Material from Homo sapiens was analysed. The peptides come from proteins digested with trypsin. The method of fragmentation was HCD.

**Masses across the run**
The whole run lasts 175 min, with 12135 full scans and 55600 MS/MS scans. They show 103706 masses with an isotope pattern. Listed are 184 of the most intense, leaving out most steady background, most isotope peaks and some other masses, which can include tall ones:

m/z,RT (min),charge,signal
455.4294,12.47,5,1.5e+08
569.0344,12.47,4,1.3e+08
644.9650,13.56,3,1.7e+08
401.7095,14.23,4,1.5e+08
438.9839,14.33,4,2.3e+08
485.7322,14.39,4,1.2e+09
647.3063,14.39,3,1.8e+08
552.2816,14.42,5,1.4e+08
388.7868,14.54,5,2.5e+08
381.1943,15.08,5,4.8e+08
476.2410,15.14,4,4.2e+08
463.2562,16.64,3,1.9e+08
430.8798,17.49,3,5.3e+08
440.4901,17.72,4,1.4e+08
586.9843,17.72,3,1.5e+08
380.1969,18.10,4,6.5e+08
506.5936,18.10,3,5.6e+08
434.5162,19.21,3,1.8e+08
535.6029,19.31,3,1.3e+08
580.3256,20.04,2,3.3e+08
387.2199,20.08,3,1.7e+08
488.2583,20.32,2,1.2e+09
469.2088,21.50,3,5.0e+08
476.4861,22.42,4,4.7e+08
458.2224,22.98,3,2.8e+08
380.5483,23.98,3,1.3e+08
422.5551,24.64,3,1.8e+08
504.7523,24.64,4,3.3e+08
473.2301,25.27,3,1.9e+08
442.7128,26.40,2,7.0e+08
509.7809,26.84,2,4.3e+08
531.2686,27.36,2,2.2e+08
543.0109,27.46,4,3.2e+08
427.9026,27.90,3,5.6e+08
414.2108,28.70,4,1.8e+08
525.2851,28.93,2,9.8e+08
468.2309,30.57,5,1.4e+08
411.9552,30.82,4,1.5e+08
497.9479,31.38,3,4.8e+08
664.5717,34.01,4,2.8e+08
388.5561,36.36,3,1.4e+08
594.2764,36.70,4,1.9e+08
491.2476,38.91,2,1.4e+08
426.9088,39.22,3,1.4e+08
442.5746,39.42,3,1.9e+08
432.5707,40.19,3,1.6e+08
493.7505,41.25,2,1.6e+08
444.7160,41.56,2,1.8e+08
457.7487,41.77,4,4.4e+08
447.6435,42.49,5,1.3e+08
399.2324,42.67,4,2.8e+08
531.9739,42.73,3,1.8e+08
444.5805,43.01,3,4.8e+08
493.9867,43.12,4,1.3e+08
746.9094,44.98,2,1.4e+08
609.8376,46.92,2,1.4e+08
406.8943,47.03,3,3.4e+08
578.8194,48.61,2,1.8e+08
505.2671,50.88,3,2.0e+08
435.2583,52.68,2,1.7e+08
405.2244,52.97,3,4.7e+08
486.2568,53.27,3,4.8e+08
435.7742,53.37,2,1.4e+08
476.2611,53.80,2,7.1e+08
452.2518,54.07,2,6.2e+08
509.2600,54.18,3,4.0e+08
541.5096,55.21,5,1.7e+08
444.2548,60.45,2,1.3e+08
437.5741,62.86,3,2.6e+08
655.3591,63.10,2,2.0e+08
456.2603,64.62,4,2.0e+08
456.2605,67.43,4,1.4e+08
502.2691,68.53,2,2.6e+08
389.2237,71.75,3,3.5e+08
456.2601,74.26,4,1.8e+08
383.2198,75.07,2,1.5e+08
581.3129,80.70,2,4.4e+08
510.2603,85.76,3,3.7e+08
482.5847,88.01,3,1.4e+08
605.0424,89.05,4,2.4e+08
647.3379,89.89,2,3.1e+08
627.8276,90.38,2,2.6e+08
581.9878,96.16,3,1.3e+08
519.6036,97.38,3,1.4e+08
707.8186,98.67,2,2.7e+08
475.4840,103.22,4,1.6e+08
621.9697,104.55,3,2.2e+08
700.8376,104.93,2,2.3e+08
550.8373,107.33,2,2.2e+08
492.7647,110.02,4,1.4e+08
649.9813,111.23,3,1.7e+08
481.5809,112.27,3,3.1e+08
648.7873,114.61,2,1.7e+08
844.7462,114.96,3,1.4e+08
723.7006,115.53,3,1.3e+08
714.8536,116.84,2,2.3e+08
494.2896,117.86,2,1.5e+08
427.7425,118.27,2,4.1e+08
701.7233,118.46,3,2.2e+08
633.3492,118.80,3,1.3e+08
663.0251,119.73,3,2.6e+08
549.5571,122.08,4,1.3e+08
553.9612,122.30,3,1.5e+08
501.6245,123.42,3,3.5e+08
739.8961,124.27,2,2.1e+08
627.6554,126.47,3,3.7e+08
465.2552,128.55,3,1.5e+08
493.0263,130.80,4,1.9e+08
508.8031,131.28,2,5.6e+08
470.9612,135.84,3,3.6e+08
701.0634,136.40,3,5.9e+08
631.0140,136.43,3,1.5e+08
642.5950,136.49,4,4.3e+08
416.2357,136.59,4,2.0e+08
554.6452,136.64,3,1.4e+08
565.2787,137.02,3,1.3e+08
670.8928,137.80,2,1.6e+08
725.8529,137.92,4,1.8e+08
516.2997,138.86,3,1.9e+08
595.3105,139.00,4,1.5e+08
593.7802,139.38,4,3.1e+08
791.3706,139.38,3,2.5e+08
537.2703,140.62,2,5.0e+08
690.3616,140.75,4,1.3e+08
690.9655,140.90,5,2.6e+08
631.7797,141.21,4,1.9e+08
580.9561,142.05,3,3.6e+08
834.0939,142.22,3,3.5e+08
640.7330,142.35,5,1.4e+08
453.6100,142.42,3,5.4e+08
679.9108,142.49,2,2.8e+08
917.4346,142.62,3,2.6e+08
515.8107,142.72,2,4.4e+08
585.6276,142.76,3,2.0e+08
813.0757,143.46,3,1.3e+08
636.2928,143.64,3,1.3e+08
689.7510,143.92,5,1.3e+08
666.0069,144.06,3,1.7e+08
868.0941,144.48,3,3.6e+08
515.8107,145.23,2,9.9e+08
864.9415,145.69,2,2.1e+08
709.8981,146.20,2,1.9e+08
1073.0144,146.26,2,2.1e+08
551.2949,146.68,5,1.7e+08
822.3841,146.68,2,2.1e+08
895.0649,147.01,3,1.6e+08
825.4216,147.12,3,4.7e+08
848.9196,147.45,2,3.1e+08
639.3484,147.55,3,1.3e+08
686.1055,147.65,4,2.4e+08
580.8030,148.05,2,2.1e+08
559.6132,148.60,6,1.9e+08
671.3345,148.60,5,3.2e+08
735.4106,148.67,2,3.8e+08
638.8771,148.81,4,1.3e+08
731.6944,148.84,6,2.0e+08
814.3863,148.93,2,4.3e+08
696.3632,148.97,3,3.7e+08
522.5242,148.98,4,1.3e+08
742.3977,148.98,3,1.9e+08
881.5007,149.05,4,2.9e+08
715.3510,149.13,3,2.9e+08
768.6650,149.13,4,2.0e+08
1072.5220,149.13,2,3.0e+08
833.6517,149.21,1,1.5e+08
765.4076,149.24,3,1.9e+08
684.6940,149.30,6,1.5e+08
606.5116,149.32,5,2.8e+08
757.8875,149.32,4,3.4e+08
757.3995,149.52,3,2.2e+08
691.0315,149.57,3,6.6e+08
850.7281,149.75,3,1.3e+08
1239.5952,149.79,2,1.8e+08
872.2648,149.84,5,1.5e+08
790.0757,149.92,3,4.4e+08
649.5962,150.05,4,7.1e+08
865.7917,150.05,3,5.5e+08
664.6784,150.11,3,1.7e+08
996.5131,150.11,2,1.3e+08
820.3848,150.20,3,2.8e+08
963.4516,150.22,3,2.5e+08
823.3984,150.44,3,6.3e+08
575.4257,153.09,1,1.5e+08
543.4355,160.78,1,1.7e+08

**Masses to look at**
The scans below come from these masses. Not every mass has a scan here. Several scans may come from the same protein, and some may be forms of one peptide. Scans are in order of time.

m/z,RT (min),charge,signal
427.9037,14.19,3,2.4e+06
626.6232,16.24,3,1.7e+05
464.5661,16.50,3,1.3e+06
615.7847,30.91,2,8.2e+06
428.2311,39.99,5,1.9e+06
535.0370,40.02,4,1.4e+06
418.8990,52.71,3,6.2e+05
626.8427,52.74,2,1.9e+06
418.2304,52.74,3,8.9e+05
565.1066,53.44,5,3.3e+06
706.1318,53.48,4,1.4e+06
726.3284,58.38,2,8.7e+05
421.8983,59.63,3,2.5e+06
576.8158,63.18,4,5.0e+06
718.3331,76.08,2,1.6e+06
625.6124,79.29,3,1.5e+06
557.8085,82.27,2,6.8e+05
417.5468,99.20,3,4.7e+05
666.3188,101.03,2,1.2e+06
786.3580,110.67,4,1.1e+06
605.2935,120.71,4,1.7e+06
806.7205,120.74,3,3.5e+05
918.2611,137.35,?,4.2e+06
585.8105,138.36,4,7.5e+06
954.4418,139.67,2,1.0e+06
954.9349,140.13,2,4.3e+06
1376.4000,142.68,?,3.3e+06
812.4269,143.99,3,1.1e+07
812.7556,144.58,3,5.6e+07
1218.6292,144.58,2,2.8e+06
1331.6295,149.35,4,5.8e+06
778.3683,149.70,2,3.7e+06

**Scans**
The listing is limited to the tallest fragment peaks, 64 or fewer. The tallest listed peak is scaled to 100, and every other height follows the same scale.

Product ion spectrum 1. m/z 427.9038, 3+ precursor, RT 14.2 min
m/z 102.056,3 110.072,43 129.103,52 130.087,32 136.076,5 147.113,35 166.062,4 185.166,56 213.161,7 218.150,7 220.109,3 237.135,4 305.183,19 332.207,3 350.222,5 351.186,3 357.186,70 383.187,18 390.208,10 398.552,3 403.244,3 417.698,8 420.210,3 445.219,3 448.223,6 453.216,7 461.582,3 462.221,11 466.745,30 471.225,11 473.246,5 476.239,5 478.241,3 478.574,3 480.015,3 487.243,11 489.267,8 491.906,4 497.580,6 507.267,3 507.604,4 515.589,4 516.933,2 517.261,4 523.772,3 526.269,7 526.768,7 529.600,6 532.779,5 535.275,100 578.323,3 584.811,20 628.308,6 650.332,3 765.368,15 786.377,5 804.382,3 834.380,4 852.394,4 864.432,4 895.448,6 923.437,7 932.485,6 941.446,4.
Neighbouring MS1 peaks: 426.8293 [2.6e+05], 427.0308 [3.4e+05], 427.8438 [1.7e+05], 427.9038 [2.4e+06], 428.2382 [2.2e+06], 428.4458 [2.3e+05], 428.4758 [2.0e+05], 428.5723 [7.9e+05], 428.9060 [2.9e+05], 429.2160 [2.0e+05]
Sequence: LVHGREGLDSAK - 99%
From: Tyrosine--tRNA ligase, mitochondrial (YARS2, Q9Y2Z4)
Labelled peaks: immonium E at 102.056, immonium H at 110.072, y1-H2O at 129.103, y1-NH3 at 130.087, y1 at 147.113, a2 at 185.166, b2 at 213.161, y2 at 218.150, int. VH at 237.135, y3 at 305.183, b3-H2O at 332.207, b3 at 350.222, y10+++ at 357.186, y11+++ at 390.208, y4 at 420.210, y9++ at 466.745, b9++ at 489.267, b10-H2O++ at 523.772, y10-H2O++ at 526.269, y10-H2O++ iso1 at 526.768, b10++ at 532.779, y10++ at 535.275, y11++ at 584.811, y9 at 932.485

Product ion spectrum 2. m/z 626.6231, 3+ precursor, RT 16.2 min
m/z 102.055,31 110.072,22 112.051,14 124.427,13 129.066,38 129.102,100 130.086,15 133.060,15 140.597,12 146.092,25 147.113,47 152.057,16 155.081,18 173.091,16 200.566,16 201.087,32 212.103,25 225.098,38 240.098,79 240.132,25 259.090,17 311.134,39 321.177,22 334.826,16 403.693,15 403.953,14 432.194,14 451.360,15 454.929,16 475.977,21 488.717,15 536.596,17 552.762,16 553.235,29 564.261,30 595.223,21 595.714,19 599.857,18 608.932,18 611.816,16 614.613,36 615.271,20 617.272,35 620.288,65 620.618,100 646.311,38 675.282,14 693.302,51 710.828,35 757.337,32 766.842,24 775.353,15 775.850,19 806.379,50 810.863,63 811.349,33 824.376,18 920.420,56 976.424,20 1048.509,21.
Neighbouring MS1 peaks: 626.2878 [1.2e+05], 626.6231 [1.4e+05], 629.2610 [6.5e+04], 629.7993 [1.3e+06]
Sequence: QQAEENEKNLEDQSSK at M+1 - 99%
From: Raftlin (RFTN1, Q14699)
Labelled peaks: immonium E at 102.055, y1-H2O at 129.102, y1-NH3 at 130.086, y1 at 147.113, int. AE-CO at 173.091, int. AE at 201.087, b2-NH3 at 240.098, int. EE at 259.090, b3-NH3 at 311.134, y3 at 321.177, y7++ at 403.693, y5 at 564.261, precursor-H2O+++ at 620.288, precursor-NH3+++ at 620.618, y11++ at 646.311, y6-H2O at 675.282, y6 at 693.302, y12++ at 710.828, y13-NH3++ at 766.842, y13++ at 775.353, y13++ iso1 at 775.850, y7 at 806.379, y14++ at 810.863, y8 at 920.420, y9 at 1048.509

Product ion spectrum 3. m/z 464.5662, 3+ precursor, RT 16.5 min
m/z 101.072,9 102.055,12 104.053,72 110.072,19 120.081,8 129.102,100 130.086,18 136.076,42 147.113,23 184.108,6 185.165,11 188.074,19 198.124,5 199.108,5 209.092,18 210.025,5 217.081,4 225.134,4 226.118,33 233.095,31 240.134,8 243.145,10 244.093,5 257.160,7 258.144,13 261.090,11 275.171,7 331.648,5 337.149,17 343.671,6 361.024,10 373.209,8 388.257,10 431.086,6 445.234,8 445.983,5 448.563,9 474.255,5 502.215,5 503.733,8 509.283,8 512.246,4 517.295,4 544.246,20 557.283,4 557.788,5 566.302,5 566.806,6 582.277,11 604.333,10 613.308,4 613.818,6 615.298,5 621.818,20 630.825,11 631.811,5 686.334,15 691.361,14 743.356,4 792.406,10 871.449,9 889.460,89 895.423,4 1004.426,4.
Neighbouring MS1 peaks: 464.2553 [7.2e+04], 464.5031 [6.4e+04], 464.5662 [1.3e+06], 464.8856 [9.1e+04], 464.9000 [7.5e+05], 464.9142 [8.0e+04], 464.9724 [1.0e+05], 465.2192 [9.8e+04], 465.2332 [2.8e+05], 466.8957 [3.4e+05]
Sequence: MENKPTSSELQK - 99%
From: Peptidyl-glycine alpha-amidating monooxygenase (PAM, P19021)
Labelled peaks: immonium Q at 101.072, immonium E at 102.055, immonium M at 104.053, y1-H2O at 129.102, y1-NH3 at 130.086, y1 at 147.113, int. PT at 199.108, int. SE at 217.081, a2 at 233.095, int. NK at 243.145, int. EN at 244.093, y2-H2O at 257.160, y2-NH3 at 258.144, b2 at 261.090, y2 at 275.171, y3 at 388.257, y8++ at 445.234, int. PTSSE at 502.215, y9++ at 509.283, y4 at 517.295, y10-NH3++ at 557.788, y10++ at 566.302, y10++ iso1 at 566.806, y5 at 604.333, int. PTSSEL at 615.298, y11-H2O++ at 621.818, y11++ at 630.825, y6 at 691.361, y7 at 792.406, y8-H2O at 871.449, y8 at 889.460, b9 at 1004.426

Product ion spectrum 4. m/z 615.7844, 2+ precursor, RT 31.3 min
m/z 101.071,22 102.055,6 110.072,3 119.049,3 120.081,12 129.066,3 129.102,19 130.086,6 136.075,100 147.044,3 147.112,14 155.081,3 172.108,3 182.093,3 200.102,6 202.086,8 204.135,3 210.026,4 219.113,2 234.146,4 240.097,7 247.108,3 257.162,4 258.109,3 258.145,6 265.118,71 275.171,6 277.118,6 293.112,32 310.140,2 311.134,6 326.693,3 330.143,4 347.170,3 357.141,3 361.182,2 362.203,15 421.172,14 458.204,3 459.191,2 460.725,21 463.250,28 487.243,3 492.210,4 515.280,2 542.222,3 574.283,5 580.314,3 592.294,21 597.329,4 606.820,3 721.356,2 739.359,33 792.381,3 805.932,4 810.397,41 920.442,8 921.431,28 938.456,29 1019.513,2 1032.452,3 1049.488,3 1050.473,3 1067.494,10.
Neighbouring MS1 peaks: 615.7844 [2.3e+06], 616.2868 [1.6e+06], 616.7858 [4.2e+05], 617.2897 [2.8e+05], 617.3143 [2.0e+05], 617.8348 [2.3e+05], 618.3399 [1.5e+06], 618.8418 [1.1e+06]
Sequence: YEQAFETSQK - 99%
From: Protein yippee-like 4 (YPEL4, Q96NS1)
Labelled peaks: immonium Q at 101.071, immonium E at 102.055, immonium F at 120.081, y1-H2O at 129.102, y1-NH3 at 130.086, immonium Y at 136.075, y1 at 147.112, int. QA-CO at 172.108, int. QA at 200.102, int. AF at 219.113, int. EQ-H2O at 240.097, y2-H2O at 257.162, int. EQ at 258.109, y2-NH3 at 258.145, a2 at 265.118, y2 at 275.171, int. FE at 277.118, b2 at 293.112, int. QAF at 347.170, y6-H2O++ at 361.182, y3 at 362.203, b3 at 421.172, y8-H2O++ at 460.725, y4 at 463.250, b4 at 492.210, y5-H2O at 574.283, y5 at 592.294, y6-H2O at 721.356, y6 at 739.359, y7-H2O at 792.381, y7 at 810.397, y8-H2O at 920.442, y8-NH3 at 921.431, y8 at 938.456, y9-H2O at 1049.488, y9-NH3 at 1050.473, y9 at 1067.494

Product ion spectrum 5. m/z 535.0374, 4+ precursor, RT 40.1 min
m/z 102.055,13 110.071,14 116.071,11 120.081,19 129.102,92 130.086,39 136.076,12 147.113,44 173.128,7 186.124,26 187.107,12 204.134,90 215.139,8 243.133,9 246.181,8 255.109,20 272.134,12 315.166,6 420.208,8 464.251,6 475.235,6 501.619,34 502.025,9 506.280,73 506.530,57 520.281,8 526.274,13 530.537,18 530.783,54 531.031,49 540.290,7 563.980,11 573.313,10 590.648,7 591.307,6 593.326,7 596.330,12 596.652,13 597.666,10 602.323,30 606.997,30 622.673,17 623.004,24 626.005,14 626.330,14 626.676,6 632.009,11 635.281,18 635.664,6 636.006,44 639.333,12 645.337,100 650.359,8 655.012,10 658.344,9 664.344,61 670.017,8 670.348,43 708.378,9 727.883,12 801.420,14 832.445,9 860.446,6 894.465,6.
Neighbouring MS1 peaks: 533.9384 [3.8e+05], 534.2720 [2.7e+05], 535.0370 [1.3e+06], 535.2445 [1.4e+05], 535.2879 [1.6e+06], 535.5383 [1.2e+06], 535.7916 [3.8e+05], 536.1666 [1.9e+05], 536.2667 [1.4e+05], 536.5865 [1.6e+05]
Sequence: DRPHEGTRPVRAVFVSEGK - 85%
From: Coronin-1A (CORO1A, P31146)
Labelled peaks: immonium E at 102.055, immonium H at 110.071, immonium F at 120.081, y1-H2O at 129.102, y1-NH3 at 130.086, y1 at 147.113, y2-H2O at 186.124, y2-NH3 at 187.107, y2 at 204.134, b2-NH3 at 255.109, b2 at 272.134, y3-H2O at 315.166, y4 at 420.208, b8++ at 475.235, y14+++ at 501.619, y18++++ at 506.280, y18++++ iso1 at 506.530, precursor-H2O++++ at 530.537, precursor-NH3++++ at 530.783, precursor-NH3++++ iso1 at 531.031, b14+++ at 540.290, b15+++ at 573.313, b16+++ at 602.323, y17+++ at 622.673, y17+++ iso1 at 623.004, b17+++ at 645.337, b18+++ at 664.344, b13-NH3++ at 727.883, b14-NH3++ at 801.420, b16-NH3++ at 894.465

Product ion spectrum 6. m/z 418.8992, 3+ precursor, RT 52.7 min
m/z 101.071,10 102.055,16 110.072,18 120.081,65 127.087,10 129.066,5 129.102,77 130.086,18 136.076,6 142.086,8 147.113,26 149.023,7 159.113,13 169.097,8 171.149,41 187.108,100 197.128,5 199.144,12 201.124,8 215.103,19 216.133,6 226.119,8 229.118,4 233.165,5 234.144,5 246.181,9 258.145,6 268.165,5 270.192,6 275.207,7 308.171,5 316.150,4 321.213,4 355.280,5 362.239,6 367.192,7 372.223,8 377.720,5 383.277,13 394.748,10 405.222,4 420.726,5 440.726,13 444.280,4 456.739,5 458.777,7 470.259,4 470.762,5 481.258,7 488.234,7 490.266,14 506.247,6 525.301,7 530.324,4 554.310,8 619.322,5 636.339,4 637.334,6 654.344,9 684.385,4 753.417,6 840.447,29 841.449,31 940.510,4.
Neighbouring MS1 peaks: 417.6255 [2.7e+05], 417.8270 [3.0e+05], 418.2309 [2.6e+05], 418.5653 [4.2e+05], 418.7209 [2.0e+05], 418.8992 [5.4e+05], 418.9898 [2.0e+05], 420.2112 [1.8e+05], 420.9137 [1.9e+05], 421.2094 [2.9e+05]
Sequence: DVVVSVEYSKK at M+2 - 99%
From: Solute carrier family 12 member 2 (SLC12A2, P55011)
Labelled peaks: immonium E at 102.055, y1-H2O at 129.102, y1-NH3 at 130.086, immonium Y at 136.076, y1 at 147.113, a2 at 187.108, b2 at 215.103, y2 at 275.207, int. SVE at 316.150, y3 at 362.239, y7++ at 420.726, y8++ at 470.259, y8++ iso1 at 470.762, y4 at 525.301, y5-H2O at 636.339, y5 at 654.344, y6 at 753.417, y7 at 840.447, y7 iso1 at 841.449

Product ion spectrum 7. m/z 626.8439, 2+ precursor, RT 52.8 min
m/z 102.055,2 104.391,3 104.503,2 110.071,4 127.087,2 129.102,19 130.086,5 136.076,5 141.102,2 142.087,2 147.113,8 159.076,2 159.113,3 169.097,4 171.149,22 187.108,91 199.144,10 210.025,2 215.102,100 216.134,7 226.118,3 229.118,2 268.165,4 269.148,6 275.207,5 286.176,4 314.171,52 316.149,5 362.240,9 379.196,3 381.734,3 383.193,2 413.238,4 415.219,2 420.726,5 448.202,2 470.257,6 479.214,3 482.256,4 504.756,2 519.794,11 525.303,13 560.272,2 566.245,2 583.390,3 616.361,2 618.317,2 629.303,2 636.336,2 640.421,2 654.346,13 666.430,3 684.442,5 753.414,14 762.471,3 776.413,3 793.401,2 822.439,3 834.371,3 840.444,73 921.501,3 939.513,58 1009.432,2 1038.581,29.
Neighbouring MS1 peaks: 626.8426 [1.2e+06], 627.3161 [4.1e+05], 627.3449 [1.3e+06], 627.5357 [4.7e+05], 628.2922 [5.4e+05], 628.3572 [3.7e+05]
Sequence: DVVVSVEYSKK - 99%
From: Solute carrier family 12 member 2 (SLC12A2, P55011)
Labelled peaks: immonium E at 102.055, y1-H2O at 129.102, y1-NH3 at 130.086, immonium Y at 136.076, y1 at 147.113, int. VV-CO at 171.149, a2 at 187.108, int. VV at 199.144, b2 at 215.102, int. SK at 216.134, int. VE at 229.118, y2 at 275.207, a3 at 286.176, b3 at 314.171, int. SVE at 316.149, y3 at 362.240, int. YSK at 379.196, b4 at 413.238, int. VSVE at 415.219, y7++ at 420.726, y8++ at 470.257, int. SVEY at 479.214, b5-H2O at 482.256, y9++ at 519.794, y4 at 525.303, y5-H2O at 636.336, y5 at 654.346, y6 at 753.414, y7-H2O at 822.439, y7 at 840.444, y8-H2O at 921.501, y8 at 939.513, y9 at 1038.581

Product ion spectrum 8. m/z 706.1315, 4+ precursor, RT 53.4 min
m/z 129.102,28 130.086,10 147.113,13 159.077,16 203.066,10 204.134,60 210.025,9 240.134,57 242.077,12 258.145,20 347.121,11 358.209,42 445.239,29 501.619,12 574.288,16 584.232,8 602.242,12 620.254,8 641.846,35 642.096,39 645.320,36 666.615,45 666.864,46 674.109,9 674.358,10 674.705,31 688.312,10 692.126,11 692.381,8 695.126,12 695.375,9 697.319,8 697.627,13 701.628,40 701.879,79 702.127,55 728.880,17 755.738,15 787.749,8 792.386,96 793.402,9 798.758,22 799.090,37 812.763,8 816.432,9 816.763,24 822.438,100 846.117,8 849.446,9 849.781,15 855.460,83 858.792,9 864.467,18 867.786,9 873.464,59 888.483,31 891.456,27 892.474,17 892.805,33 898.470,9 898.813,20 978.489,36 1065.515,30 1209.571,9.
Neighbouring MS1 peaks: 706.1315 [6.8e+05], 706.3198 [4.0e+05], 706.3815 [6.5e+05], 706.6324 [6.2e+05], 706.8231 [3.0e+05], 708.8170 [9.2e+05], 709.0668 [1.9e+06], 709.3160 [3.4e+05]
Compared with scan 5, this peptide measures about 684.38 Da heavier. Shared peaks include scan 5's y1, y2 and y14+++. Shifted by that mass, divided by the ion's charge: that scan's b17+++ to 873.464 (b24+++ here), b18+++ to 892.474 (b25+++ here).
Sequence: GTVVAEKDRPHEGTRPVRAVFVSEGK - 90%
From: Coronin-1A (CORO1A, P31146)
Labelled peaks: y1-H2O at 129.102, y1-NH3 at 130.086, y1 at 147.113, b2 at 159.077, y2 at 204.134, b3-H2O at 240.134, b3 at 258.145, y14+++ at 501.619, y23++++ at 641.846, y23++++ iso1 at 642.096, y24++++ at 666.615, y24++++ iso1 at 666.864, y18+++ at 674.705, precursor-H2O++++ at 701.628, precursor-NH3++++ at 701.879, precursor-NH3++++ iso1 at 702.127, y20+++ at 755.738, y21+++ at 798.758, y21+++ iso1 at 799.090, y22+++ at 822.438, y23+++ at 855.460, b24+++ at 873.464, y24+++ at 888.483, b25+++ at 892.474, b25+++ iso1 at 892.805
Probably co-isolated: DSGSSSVFAESPGGK, charge 2, m/z 706.32; its peaks: b2 at 203.066, b4 at 347.121, y4 at 358.209, y5 at 445.239, b7 at 620.254, y7 at 645.320, y8 at 792.386, y9 at 891.456, y10 at 978.489, y11 at 1065.515, y13 at 1209.571

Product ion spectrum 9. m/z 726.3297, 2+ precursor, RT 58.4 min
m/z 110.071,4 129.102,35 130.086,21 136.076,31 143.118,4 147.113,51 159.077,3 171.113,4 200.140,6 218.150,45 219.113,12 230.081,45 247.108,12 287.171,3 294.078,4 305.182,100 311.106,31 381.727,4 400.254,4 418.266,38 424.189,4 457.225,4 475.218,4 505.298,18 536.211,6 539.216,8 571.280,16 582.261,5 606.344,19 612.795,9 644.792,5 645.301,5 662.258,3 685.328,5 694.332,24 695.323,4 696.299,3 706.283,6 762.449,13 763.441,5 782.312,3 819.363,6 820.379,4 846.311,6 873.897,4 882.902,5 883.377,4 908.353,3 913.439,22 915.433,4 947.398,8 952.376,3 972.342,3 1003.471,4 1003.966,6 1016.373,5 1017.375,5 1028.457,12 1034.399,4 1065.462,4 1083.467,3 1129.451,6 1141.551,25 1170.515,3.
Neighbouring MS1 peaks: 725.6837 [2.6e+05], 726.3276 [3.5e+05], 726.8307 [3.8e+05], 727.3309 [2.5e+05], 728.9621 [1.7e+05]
Sequence: YM(+15.99)LDC(+47.98)RTSLSAK - 90%
From: Non-selective voltage-gated ion channel VDAC3 (VDAC3, Q9Y277)
Labelled peaks: y1-H2O at 129.102, y1-NH3 at 130.086, immonium Y at 136.076, y1 at 147.113, int. SA at 159.077, y2-H2O at 200.140, y2 at 218.150, b2-CH4SO at 247.108, y3-H2O at 287.171, y3 at 305.182, b2 at 311.106, y7++ at 381.727, y4-H2O at 400.254, y4 at 418.266, b3 at 424.189, y8++ at 457.225, b4-CH4SO at 475.218, y5 at 505.298, int. LDC(+47.98)R at 536.211, b4 at 539.216, y10++ at 571.280, y6 at 606.344, y11-CH4SO++ at 612.795, y11++ at 644.792, precursor-CH4SO++ at 694.332, y7 at 762.449, b6-CH4SO at 782.312, b6 at 846.311, y8 at 913.439, b8-H2O at 1016.373, b8-H2O iso1 at 1017.375, b8 at 1034.399, y10 at 1141.551, b10-CH4SO at 1170.515

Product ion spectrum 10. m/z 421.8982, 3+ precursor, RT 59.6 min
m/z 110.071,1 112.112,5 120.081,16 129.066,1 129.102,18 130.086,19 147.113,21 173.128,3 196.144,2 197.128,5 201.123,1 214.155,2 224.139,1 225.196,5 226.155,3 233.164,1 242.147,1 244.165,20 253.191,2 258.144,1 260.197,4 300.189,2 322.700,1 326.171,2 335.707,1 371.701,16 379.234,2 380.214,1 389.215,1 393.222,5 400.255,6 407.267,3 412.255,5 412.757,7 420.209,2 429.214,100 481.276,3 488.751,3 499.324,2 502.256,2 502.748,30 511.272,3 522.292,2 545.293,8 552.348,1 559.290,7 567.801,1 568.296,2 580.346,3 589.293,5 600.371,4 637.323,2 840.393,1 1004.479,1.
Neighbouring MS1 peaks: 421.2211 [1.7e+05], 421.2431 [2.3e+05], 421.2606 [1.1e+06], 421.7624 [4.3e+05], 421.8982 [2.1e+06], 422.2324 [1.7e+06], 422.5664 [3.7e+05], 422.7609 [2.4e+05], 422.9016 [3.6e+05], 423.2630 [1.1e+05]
Sequence: RRGASVDDFLK - 99%
From: RIMS-binding protein 2 (RIMBP2, O15034)
Labelled peaks: immonium F at 120.081, int. GA at 129.066, y1-H2O at 129.102, y1-NH3 at 130.086, y1 at 147.113, int. ASV at 258.144, y2 at 260.197, b7++ at 371.701, y3 at 407.267, b8-H2O++ at 420.209, b8++ at 429.214, b9++ at 502.748, b5-NH3 at 511.272, y4 at 522.292, y10-H2O++ at 545.293, b10++ at 559.290, y5 at 637.323, b8-NH3 at 840.393

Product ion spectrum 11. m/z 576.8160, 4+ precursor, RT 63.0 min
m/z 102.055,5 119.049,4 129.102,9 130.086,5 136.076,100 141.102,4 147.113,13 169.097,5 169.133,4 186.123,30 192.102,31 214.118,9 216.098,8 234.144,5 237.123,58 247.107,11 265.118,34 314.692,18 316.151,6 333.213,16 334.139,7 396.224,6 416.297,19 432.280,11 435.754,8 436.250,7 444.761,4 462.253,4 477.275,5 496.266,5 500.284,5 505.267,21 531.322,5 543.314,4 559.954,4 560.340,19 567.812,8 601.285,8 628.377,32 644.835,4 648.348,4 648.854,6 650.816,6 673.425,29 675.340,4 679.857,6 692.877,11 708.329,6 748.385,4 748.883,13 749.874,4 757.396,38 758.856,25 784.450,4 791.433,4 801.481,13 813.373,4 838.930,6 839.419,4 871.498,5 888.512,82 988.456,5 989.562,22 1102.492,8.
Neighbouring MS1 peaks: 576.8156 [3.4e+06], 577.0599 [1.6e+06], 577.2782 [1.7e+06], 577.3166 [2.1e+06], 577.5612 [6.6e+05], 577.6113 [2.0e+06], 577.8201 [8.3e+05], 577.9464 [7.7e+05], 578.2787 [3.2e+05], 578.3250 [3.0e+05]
Sequence: AFALQIFPEVAAQEEILSISK - 60%
From: Kelch-like protein 29 (KLHL29, Q96CT2), if the peptide is right
Labelled peaks: immonium E at 102.055, y1-H2O at 129.102, y1-NH3 at 130.086, y1 at 147.113, y2 at 234.144, y14-NH3++ at 748.883, y14++ at 757.396, b7 at 791.433, b8 at 888.512

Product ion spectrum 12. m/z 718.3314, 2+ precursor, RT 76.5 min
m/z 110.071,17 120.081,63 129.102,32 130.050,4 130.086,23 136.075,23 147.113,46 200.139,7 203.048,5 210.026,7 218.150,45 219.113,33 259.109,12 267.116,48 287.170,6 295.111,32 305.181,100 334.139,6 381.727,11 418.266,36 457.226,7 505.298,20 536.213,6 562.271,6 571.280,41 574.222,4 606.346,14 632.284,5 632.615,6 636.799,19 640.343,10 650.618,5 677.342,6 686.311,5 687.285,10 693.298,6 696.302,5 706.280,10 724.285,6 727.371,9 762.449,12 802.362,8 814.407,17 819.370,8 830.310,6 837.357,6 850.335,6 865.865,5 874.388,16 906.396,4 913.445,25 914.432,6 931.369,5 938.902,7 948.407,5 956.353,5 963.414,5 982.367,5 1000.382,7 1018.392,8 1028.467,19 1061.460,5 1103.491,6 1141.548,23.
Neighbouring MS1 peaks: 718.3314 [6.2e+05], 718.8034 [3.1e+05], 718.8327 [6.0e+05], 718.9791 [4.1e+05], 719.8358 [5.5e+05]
Compared with scan 9, the neutral mass is about 16.00 Da lighter. Recurring here: scan 9's y5, y6, y7, y7++, y8, y8++, y10 and y10++. Moved by the same mass, divided by the ion's charge: scan 9's b2 to 295.111, b6 to 830.310, b8 to 1018.392, y11++ to 636.799.
Sequence: YMLDC(+47.98)RTSLSAK - 90%
From: Non-selective voltage-gated ion channel VDAC3 (VDAC3, Q9Y277)
Labelled peaks: y1-H2O at 129.102, y1-NH3 at 130.086, immonium Y at 136.075, y1 at 147.113, y2-H2O at 200.139, y2 at 218.150, a2 at 267.116, y3-H2O at 287.170, b2 at 295.111, y3 at 305.181, y7++ at 381.727, y4 at 418.266, y8++ at 457.226, y5 at 505.298, int. LDC(+47.98)R at 536.213, y10-H2O++ at 562.271, y10++ at 571.280, y6 at 606.346, y11++ at 636.799, y7 at 762.449, b6 at 830.310, y8 at 913.445, b7 at 931.369, b8-H2O at 1000.382, b8 at 1018.392, y9 at 1028.467, y10 at 1141.548

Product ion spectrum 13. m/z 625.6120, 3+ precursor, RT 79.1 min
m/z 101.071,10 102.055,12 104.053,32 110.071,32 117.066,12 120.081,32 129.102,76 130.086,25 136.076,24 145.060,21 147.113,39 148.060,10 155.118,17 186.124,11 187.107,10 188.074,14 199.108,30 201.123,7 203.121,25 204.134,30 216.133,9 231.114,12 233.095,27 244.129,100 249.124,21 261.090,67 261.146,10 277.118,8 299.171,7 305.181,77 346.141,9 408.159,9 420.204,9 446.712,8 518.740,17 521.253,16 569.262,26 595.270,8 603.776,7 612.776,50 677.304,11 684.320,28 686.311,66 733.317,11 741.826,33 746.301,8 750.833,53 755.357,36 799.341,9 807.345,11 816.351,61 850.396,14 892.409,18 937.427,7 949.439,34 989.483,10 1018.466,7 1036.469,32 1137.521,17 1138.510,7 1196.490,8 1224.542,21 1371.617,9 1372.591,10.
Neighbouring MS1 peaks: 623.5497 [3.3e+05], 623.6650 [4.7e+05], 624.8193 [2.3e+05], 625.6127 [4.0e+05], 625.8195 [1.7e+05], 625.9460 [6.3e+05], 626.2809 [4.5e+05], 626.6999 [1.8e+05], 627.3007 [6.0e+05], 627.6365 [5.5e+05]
Sequence: SGVMEFSTSGHAYTDTGK - 99%
From: a variant or close relative of Non-selective voltage-gated ion channel VDAC3 (VDAC3, Q9Y277)
Labelled peaks: immonium E at 102.055, immonium M at 104.053, immonium H at 110.071, a2 at 117.066, immonium F at 120.081, y1-H2O at 129.102, y1-NH3 at 130.086, immonium Y at 136.076, b2 at 145.060, y1 at 147.113, y2-H2O at 186.124, y2-NH3 at 187.107, int. VM-CO at 203.121, y2 at 204.134, a3 at 216.133, int. VM at 231.114, int. ME-CO at 233.095, b3 at 244.129, int. EF-CO at 249.124, int. ME at 261.090, int. EF at 277.118, y3 at 305.181, int. MEF at 408.159, y4 at 420.204, y8++ at 446.712, y10++ at 518.740, y5 at 521.253, y11++ at 569.262, y12-H2O++ at 603.776, y12++ at 612.776, y13-H2O++ at 677.304, y6 at 684.320, y13++ at 686.311, y14-H2O++ at 741.826, y14++ at 750.833, y7 at 755.357, y15-H2O++ at 807.345, y15++ at 816.351, y8 at 892.409, y9 at 949.439, y10-H2O at 1018.466, y10 at 1036.469, y11 at 1137.521, y12 at 1224.542, y13 at 1371.617

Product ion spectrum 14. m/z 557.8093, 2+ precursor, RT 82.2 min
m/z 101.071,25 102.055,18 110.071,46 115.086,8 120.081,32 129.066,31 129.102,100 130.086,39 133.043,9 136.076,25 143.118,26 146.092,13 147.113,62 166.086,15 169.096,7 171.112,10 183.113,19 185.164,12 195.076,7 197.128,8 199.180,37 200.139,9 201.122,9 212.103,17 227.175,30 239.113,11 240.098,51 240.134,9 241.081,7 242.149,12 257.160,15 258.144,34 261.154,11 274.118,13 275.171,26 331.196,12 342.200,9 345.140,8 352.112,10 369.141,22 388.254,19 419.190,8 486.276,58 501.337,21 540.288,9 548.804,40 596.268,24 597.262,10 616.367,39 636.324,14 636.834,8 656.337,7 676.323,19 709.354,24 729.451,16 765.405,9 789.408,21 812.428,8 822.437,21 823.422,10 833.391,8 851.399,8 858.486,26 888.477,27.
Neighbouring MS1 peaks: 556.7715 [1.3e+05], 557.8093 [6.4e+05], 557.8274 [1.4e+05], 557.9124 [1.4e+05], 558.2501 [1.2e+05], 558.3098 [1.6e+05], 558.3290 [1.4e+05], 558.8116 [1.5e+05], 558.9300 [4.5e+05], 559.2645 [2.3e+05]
Sequence: QQEIDLLQK - 99%
From: RIMS-binding protein 2 (RIMBP2, O15034)
Labelled peaks: a1 at 101.071, immonium E at 102.055, y1-H2O at 129.102, y1-NH3 at 130.086, y1 at 147.113, b2-H2O at 239.113, b2-NH3 at 240.098, y2-H2O at 257.160, y2-NH3 at 258.144, y2 at 275.171, int. IDL at 342.200, b3-NH3 at 369.141, y3 at 388.254, y4 at 501.337, precursor-H2O++ at 548.804, b5-H2O at 596.268, y5 at 616.367, b6-H2O at 709.354, y6 at 729.451, b7-H2O at 822.437, b7-NH3 at 823.422, y7 at 858.486

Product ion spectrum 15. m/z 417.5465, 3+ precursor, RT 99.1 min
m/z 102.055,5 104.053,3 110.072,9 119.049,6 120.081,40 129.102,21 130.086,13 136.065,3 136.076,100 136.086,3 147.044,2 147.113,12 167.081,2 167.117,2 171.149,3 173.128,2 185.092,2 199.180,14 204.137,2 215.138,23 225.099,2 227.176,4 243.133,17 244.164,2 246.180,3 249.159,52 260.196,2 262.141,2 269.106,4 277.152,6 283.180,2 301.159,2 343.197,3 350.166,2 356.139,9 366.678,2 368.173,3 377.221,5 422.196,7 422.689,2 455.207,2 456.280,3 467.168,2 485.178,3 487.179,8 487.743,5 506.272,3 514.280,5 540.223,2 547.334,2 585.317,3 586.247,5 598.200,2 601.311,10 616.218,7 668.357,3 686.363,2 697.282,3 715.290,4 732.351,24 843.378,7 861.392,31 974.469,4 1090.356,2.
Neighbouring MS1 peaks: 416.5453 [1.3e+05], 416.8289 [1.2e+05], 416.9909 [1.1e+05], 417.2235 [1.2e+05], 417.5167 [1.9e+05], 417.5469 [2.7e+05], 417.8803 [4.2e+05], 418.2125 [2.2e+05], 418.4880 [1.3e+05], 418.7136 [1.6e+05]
Sequence: YIIEMSHMVK - 99%
From: Protein yippee-like 4 (YPEL4, Q96NS1)
Labelled peaks: immonium E at 102.055, immonium M at 104.053, immonium H at 110.072, y1-H2O at 129.102, y1-NH3 at 130.086, immonium Y at 136.076, y1 at 147.113, int. II-CO at 199.180, int. IE-CO at 215.138, int. SH at 225.099, int. II at 227.176, int. IE at 243.133, y2 at 246.180, a2 at 249.159, int. HM at 269.106, b2 at 277.152, y5++ at 301.159, int. MSH at 356.139, y6++ at 366.678, int. HMV at 368.173, y3 at 377.221, y7-H2O++ at 422.196, y7-NH3++ at 422.689, int. SHMV at 455.207, int. EMSH at 485.178, int. MSHM at 487.179, y8++ at 487.743, y4 at 514.280, y5 at 601.311, y6 at 732.351, y7-H2O at 843.378, y7 at 861.392, y8 at 974.469

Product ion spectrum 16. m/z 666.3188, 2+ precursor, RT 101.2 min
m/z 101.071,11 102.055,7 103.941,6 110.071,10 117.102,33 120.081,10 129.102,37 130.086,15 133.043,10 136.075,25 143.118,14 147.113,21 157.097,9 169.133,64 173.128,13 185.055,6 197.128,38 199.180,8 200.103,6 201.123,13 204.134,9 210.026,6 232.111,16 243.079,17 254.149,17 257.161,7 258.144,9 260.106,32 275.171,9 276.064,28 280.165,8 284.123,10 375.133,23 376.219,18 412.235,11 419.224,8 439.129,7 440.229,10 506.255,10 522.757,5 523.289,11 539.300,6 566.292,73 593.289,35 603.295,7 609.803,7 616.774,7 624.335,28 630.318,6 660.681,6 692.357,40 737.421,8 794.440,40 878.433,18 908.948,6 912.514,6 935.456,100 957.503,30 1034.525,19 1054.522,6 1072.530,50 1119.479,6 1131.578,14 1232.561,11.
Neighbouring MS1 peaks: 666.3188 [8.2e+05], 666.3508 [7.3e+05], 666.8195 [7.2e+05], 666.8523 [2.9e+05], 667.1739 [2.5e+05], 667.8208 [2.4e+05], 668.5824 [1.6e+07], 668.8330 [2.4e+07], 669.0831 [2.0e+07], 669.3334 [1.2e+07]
Sequence: VC(+57.02)N(+0.98)YGLTFTQK - 99%
From: Non-selective voltage-gated ion channel VDAC3 (VDAC3, Q9Y277)
Labelled peaks: immonium Q at 101.071, immonium F at 120.081, y1-H2O at 129.102, y1-NH3 at 130.086, immonium C(cam) at 133.043, immonium Y at 136.075, y1 at 147.113, a2 at 232.111, y2-H2O at 257.161, y2-NH3 at 258.144, b2 at 260.106, y2 at 275.171, b3 at 375.133, y3 at 376.219, int. C(+57.02)N(+0.98)Y at 439.129, y4-NH3 at 506.255, y4 at 523.289, y5 at 624.335, y6 at 737.421, y7 at 794.440, y8 at 957.503, y9-H2O at 1054.522, y9 at 1072.530, y10 at 1232.561

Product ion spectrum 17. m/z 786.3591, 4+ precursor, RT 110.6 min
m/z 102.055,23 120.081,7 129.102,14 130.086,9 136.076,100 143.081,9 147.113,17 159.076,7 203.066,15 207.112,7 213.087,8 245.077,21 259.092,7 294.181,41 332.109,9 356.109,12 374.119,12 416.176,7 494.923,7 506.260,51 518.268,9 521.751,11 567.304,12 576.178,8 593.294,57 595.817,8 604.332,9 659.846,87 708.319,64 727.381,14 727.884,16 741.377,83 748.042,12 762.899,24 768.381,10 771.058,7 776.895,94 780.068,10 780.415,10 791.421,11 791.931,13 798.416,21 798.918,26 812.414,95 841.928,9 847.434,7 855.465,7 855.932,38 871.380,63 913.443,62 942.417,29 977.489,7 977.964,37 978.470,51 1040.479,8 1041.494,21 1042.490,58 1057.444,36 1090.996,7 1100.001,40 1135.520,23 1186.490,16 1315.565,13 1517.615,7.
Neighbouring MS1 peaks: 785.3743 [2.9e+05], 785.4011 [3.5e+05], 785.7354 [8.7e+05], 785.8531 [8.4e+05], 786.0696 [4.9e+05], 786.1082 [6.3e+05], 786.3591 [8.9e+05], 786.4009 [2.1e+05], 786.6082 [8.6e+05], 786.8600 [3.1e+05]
Sequence: RSVFLERSSAGQYAASDEEDAYDSPDFK at M+2 - 99%
From: RIMS-binding protein 2 (RIMBP2, O15034)
Labelled peaks: immonium E at 102.055, immonium F at 120.081, y1-H2O at 129.102, y1-NH3 at 130.086, immonium Y at 136.076, int. AA at 143.081, y1 at 147.113, int. SA at 159.076, int. SD at 203.066, int. PD at 213.087, int. DE at 245.077, int. EE at 259.092, y2 at 294.181, int. SDE at 332.109, int. DEE-H2O at 356.109, int. DEE at 374.119, y4 at 506.260, b14+++ at 518.268, b10++ at 567.304, y5 at 593.294, b11++ at 595.817, b12++ at 659.846, y6 at 708.319, b13++ at 741.377, b14-NH3++ at 768.381, b14++ at 776.895, b15++ at 812.414, b16++ at 855.932, y7 at 871.380, b17++ at 913.443, y8 at 942.417, b18++ at 977.964, b18++ iso1 at 978.470, b19++ at 1042.490, y9 at 1057.444, b20-H2O++ at 1090.996, b20++ at 1100.001, b21++ at 1135.520, y10 at 1186.490

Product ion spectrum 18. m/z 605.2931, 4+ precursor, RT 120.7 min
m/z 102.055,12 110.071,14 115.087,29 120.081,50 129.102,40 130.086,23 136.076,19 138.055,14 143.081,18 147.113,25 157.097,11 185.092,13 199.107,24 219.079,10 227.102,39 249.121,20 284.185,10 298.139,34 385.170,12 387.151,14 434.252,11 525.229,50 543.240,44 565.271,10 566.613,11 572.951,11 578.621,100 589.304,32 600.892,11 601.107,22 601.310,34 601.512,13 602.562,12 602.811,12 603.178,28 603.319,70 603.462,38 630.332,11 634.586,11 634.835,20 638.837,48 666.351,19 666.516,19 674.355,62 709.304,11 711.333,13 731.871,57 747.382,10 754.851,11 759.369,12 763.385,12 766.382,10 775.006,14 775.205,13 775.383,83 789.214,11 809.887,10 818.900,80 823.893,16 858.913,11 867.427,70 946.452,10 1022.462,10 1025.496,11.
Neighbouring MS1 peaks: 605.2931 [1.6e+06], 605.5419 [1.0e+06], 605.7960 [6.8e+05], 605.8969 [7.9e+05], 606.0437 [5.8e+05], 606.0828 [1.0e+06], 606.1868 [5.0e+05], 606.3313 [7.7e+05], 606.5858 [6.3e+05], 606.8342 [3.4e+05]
Sequence: AAPEASGTPSSDAVSRLEEEMRK - 99%
From: Coronin-1A (CORO1A, P31146)
Labelled peaks: immonium E at 102.055, a2 at 115.087, y1-H2O at 129.102, y1-NH3 at 130.086, b2 at 143.081, y1 at 147.113, int. PS-CO at 157.097, int. PS at 185.092, int. TP at 199.107, int. PE at 227.102, int. APE at 298.139, int. PEAS at 385.170, int. PSSD at 387.151, y3 at 434.252, int. PEASGT at 543.240, y15+++ at 578.621, y9++ at 589.304, y10++ at 638.837, y11++ at 674.355, y12++ at 731.871, y21+++ at 759.369, y13-H2O++ at 766.382, y13++ at 775.383, y14++ at 818.900, y15-NH3++ at 858.913, y15++ at 867.427, y19++ at 1025.496

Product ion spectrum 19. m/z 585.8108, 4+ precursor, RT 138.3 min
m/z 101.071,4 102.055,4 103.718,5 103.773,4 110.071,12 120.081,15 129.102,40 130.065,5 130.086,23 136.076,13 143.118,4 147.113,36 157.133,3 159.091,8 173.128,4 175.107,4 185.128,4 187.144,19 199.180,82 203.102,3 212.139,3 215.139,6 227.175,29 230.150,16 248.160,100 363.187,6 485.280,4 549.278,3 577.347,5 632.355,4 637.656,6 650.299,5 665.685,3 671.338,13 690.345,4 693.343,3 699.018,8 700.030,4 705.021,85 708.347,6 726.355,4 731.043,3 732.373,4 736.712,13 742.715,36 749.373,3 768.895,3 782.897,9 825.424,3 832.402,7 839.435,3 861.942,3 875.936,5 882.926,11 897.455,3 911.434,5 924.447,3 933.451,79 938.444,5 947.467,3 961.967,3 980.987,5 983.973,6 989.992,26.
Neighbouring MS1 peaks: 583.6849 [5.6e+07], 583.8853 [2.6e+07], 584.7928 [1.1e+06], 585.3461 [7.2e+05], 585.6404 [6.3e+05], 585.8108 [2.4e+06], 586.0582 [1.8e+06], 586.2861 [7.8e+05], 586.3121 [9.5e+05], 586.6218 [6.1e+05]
Sequence: ILTTGFSRMSERQVALWDTK at M+1 - 99%
From: Coronin-1A (CORO1A, P31146)
Labelled peaks: immonium Q at 101.071, immonium E at 102.055, immonium F at 120.081, y1-H2O at 129.102, y1-NH3 at 130.086, y1 at 147.113, int. AL-CO at 157.133, immonium W at 159.091, int. TT-CO at 175.107, int. AL at 185.128, int. LT-CO at 187.144, a2 at 199.180, int. TT at 203.102, int. LT at 215.139, b2 at 227.175, y2-H2O at 230.150, y2 at 248.160, y3 at 363.187, y16+++ at 637.656, y17+++ at 671.338, y18+++ at 705.021, y12++ at 732.373, y19+++ at 742.715, b15++ at 839.435, y16-NH3++ at 947.467

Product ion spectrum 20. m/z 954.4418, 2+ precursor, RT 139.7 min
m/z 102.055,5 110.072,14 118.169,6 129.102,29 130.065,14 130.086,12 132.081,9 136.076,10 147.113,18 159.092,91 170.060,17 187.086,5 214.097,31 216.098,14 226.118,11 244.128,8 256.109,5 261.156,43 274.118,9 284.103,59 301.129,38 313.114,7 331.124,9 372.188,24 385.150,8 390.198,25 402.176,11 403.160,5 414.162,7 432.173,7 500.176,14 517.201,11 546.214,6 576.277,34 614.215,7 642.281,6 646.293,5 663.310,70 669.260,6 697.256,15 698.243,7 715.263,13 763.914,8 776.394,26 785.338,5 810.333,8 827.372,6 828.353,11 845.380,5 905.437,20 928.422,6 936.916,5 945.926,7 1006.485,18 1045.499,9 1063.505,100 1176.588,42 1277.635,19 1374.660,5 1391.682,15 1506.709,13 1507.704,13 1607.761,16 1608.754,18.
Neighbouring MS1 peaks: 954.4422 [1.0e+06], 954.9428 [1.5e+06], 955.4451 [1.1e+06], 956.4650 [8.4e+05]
Sequence: WNTDNTLGTEISWENK - 99%
From: Non-selective voltage-gated ion channel VDAC3 (VDAC3, Q9Y277)
Labelled peaks: immonium E at 102.055, y1-H2O at 129.102, y1-NH3 at 130.086, y1 at 147.113, immonium W at 159.092, int. NT at 216.098, y2-NH3 at 244.128, int. SW-H2O at 256.109, y2 at 261.156, int. SW at 274.118, b2-NH3 at 284.103, b2 at 301.129, int. NTD-H2O at 313.114, int. NTD at 331.124, y3-H2O at 372.188, b3-NH3 at 385.150, y3 at 390.198, b3 at 402.176, int. SWE at 403.160, int. TDNT at 432.173, b4-NH3 at 500.176, b4 at 517.201, y4 at 576.277, b5-NH3 at 614.215, y5 at 663.310, b6-NH3 at 715.263, y6 at 776.394, b7-H2O at 827.372, b7-NH3 at 828.353, b7 at 845.380, y7 at 905.437, precursor-NH3++ at 945.926, y8 at 1006.485, y9-H2O at 1045.499, y9 at 1063.505, y10 at 1176.588, y11 at 1277.635, y12-NH3 at 1374.660, y12 at 1391.682, y13 at 1506.709, y13 iso1 at 1507.704, y14 at 1607.761, y14 iso1 at 1608.754

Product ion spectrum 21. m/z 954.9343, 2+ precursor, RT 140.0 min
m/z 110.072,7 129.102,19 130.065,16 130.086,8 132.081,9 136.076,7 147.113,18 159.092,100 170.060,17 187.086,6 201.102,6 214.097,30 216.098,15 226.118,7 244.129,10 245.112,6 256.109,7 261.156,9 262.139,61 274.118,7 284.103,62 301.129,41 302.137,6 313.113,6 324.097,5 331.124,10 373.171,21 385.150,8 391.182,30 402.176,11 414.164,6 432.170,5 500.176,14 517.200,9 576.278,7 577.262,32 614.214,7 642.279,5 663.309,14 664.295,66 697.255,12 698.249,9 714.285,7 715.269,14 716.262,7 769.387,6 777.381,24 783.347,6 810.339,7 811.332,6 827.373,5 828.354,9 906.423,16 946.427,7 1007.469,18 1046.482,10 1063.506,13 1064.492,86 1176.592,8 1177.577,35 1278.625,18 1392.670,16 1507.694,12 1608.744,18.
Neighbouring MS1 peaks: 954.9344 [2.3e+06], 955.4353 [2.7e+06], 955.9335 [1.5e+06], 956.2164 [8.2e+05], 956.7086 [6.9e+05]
Compared with scan 20, the neutral mass is about 0.99 Da heavier. Recurring here: scan 20's b2, b3, b4 and y1. Moved by the same mass: that scan's y2 to 262.139, y3 to 391.182, y4 to 577.262, y5 to 664.295, y6 to 777.381.
Sequence: WNTDNTLGTEISWEN(+0.98)K - 99%
From: Non-selective voltage-gated ion channel VDAC3 (VDAC3, Q9Y277)
Labelled peaks: y1-H2O at 129.102, y1-NH3 at 130.086, y1 at 147.113, immonium W at 159.092, int. NT at 216.098, y2-H2O at 244.129, y2-NH3 at 245.112, int. SW-H2O at 256.109, y2 at 262.139, int. SW at 274.118, b2-NH3 at 284.103, b2 at 301.129, int. NTD-H2O at 313.113, int. NTD at 331.124, y3-H2O at 373.171, b3-NH3 at 385.150, y3 at 391.182, b3 at 402.176, int. TDNT at 432.170, b4-NH3 at 500.176, b4 at 517.200, y4 at 577.262, y5 at 664.295, b6-H2O at 714.285, b6-NH3 at 715.269, y6 at 777.381, b7-H2O at 827.373, b7-NH3 at 828.354, y7 at 906.423, precursor-NH3++ at 946.427, y8 at 1007.469, y9-H2O at 1046.482, y9 at 1064.492, y10 at 1177.577, y11 at 1278.625, y12 at 1392.670, y13 at 1507.694, y14 at 1608.744

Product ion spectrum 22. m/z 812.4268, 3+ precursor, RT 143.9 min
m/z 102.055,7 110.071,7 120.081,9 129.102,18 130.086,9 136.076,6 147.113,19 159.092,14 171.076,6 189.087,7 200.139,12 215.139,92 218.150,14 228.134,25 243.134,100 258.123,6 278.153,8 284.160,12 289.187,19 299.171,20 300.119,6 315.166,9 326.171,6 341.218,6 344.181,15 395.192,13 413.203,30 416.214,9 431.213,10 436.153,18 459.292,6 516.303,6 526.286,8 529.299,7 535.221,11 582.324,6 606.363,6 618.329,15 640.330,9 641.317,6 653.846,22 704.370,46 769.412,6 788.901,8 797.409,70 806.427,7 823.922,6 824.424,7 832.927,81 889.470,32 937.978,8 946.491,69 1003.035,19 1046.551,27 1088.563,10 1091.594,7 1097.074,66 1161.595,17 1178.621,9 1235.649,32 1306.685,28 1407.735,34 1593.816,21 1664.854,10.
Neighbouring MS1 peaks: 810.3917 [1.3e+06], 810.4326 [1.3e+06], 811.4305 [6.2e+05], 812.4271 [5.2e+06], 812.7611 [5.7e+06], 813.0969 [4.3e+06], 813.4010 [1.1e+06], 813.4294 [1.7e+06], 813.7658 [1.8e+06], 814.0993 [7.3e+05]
Sequence: IETSINLAWTAGSNNTRFGIAAK - 99%
From: Non-selective voltage-gated ion channel VDAC3 (VDAC3, Q9Y277)
Labelled peaks: immonium E at 102.055, immonium F at 120.081, y1-H2O at 129.102, y1-NH3 at 130.086, y1 at 147.113, immonium W at 159.092, int. TS-H2O at 171.076, int. TS at 189.087, y2-H2O at 200.139, a2 at 215.139, y2 at 218.150, int. IN at 228.134, b2 at 243.134, int. AW at 258.123, y3 at 289.187, int. NLA at 299.171, int. SIN at 315.166, b3-H2O at 326.171, int. INL at 341.218, b3 at 344.181, b4-H2O at 413.203, int. TSIN at 416.214, b4 at 431.213, y5 at 459.292, b5-H2O at 526.286, y6 at 606.363, y12++ at 618.329, b6-H2O at 640.330, b6-NH3 at 641.317, y13++ at 653.846, y14++ at 704.370, y15-NH3++ at 788.901, y15++ at 797.409, precursor-H2O+++ at 806.427, y16-H2O++ at 823.922, y16-H2O++ iso1 at 824.424, y16++ at 832.927, y17++ at 889.470, y18-NH3++ at 937.978, y18++ at 946.491, y19++ at 1003.035, y20++ at 1046.551, y21-NH3++ at 1088.563, y10 at 1091.594, y21++ at 1097.074, y22++ at 1161.595, y11 at 1178.621, y12 at 1235.649, y13 at 1306.685, y14 at 1407.735, y15 at 1593.816, y16 at 1664.854

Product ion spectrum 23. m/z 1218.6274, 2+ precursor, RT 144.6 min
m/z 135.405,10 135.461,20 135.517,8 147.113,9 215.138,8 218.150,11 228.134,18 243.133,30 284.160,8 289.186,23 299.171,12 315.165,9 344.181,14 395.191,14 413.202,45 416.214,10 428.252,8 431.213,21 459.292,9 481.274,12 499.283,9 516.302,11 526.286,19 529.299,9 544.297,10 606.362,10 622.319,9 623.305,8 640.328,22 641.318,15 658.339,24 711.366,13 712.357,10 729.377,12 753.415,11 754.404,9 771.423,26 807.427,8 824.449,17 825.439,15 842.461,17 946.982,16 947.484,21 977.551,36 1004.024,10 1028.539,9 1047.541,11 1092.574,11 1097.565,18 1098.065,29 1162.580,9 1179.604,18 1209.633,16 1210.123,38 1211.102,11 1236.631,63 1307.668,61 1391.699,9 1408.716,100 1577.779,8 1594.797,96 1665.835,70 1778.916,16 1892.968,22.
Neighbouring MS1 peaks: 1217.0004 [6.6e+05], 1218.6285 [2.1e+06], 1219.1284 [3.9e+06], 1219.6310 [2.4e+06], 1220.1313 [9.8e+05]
Against scan 22, this peptide measures about 0.98 Da heavier. The peaks in common include scan 22's b2, b3, b4, y1, y2, y3, y5 and y6. Shifted by that mass: that scan's y10 to 1092.574, y11 to 1179.604, y12 to 1236.631, y13 to 1307.668, y14 to 1408.716.
Sequence: IETSINLAWTAGSN(+0.98)NTRFGIAAK - 98%
From: Non-selective voltage-gated ion channel VDAC3 (VDAC3, Q9Y277)
Labelled peaks: y1 at 147.113, a2 at 215.138, y2 at 218.150, int. IN at 228.134, b2 at 243.133, y3 at 289.186, int. NLA at 299.171, int. SIN at 315.165, b3 at 344.181, b4-H2O at 413.202, int. TSIN at 416.214, int. SINL at 428.252, b4 at 431.213, y5 at 459.292, a5 at 516.302, b5-H2O at 526.286, b5 at 544.297, y6 at 606.362, b6-H2O at 640.328, b6-NH3 at 641.318, b6 at 658.339, b7-H2O at 753.415, b7-NH3 at 754.404, b7 at 771.423, b8-H2O at 824.449, b8-NH3 at 825.439, b8 at 842.461, y18++ at 946.982, y18++ iso1 at 947.484, y9 at 977.551, b9 at 1028.539, y10 at 1092.574, y21++ at 1097.565, y21++ iso1 at 1098.065, y11-NH3 at 1162.580, y11 at 1179.604, precursor-H2O++ at 1209.633, precursor-NH3++ at 1210.123, y12 at 1236.631, y13 at 1307.668, y14-NH3 at 1391.699, y14 at 1408.716, y15-NH3 at 1577.779, y15 at 1594.797, y16 at 1665.835, y17 at 1778.916, y18 at 1892.968

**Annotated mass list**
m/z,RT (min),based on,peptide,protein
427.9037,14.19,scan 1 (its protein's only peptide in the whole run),LVHGREGLDSAK,YARS2 (rests on one peptide)
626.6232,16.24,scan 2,QQAEENEKNLEDQSSK at M+1,RFTN1
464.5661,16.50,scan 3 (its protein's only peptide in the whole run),MENKPTSSELQK,PAM (rests on one peptide)
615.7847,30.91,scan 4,YEQAFETSQK,YPEL4
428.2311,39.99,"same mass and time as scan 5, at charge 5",DRPHEGTRPVRAVFVSEGK,CORO1A
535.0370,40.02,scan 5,DRPHEGTRPVRAVFVSEGK,CORO1A
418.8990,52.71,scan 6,DVVVSVEYSKK at M+2,SLC12A2
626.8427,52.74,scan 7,DVVVSVEYSKK,SLC12A2
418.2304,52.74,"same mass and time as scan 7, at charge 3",DVVVSVEYSKK,SLC12A2
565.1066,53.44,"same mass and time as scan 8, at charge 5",GTVVAEKDRPHEGTRPVRAVFVSEGK,CORO1A
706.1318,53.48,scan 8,GTVVAEKDRPHEGTRPVRAVFVSEGK,CORO1A
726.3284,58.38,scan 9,YM(+15.99)LDC(+47.98)RTSLSAK,VDAC3
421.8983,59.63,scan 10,RRGASVDDFLK,RIMBP2
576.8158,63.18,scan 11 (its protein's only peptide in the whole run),AFALQIFPEVAAQEEILSISK (uncertain),"KLHL29, if the peptide is right (rests on one peptide)"
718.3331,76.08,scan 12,YMLDC(+47.98)RTSLSAK,VDAC3
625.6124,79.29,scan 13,SGVMEFSTSGHAYTDTGK,a variant or close relative of VDAC3
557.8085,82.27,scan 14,QQEIDLLQK,RIMBP2
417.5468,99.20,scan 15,YIIEMSHMVK,YPEL4
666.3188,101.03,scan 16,VC(+57.02)N(+0.98)YGLTFTQK,VDAC3
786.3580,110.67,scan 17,RSVFLERSSAGQYAASDEEDAYDSPDFK at M+2,RIMBP2
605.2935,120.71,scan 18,AAPEASGTPSSDAVSRLEEEMRK,CORO1A
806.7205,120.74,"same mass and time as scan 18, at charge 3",AAPEASGTPSSDAVSRLEEEMRK,CORO1A
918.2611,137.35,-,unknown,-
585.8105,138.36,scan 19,ILTTGFSRMSERQVALWDTK at M+1,CORO1A
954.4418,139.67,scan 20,WNTDNTLGTEISWENK,VDAC3
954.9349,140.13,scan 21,WNTDNTLGTEISWEN(+0.98)K,VDAC3
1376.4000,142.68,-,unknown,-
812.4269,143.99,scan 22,IETSINLAWTAGSNNTRFGIAAK,VDAC3
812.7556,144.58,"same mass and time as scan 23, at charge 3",IETSINLAWTAGSN(+0.98)NTRFGIAAK,VDAC3
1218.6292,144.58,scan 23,IETSINLAWTAGSN(+0.98)NTRFGIAAK,VDAC3
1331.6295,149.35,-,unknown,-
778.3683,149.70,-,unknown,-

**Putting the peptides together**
- Scans 4 and 15: 2 peptides of Protein yippee-like 4 (YPEL4, Q96NS1). These scans cover residues 98-107 and 113-122 of its 127 residues.
- Scans 5, 8, 18 and 19: 4 peptides of Coronin-1A (CORO1A, P31146). These scans cover residues 208-253 and 417-439 of its 461 residues.
- Scans 9, 12, 13, 16, 20, 21, 22 and 23: 5 peptides of Non-selective voltage-gated ion channel VDAC3 (VDAC3, Q9Y277) or of its close relatives.
- Scans 10, 14 and 17: 3 peptides of RIMS-binding protein 2 (RIMBP2, O15034). These scans cover residues 26-34 and 689-727 of its 1052 residues.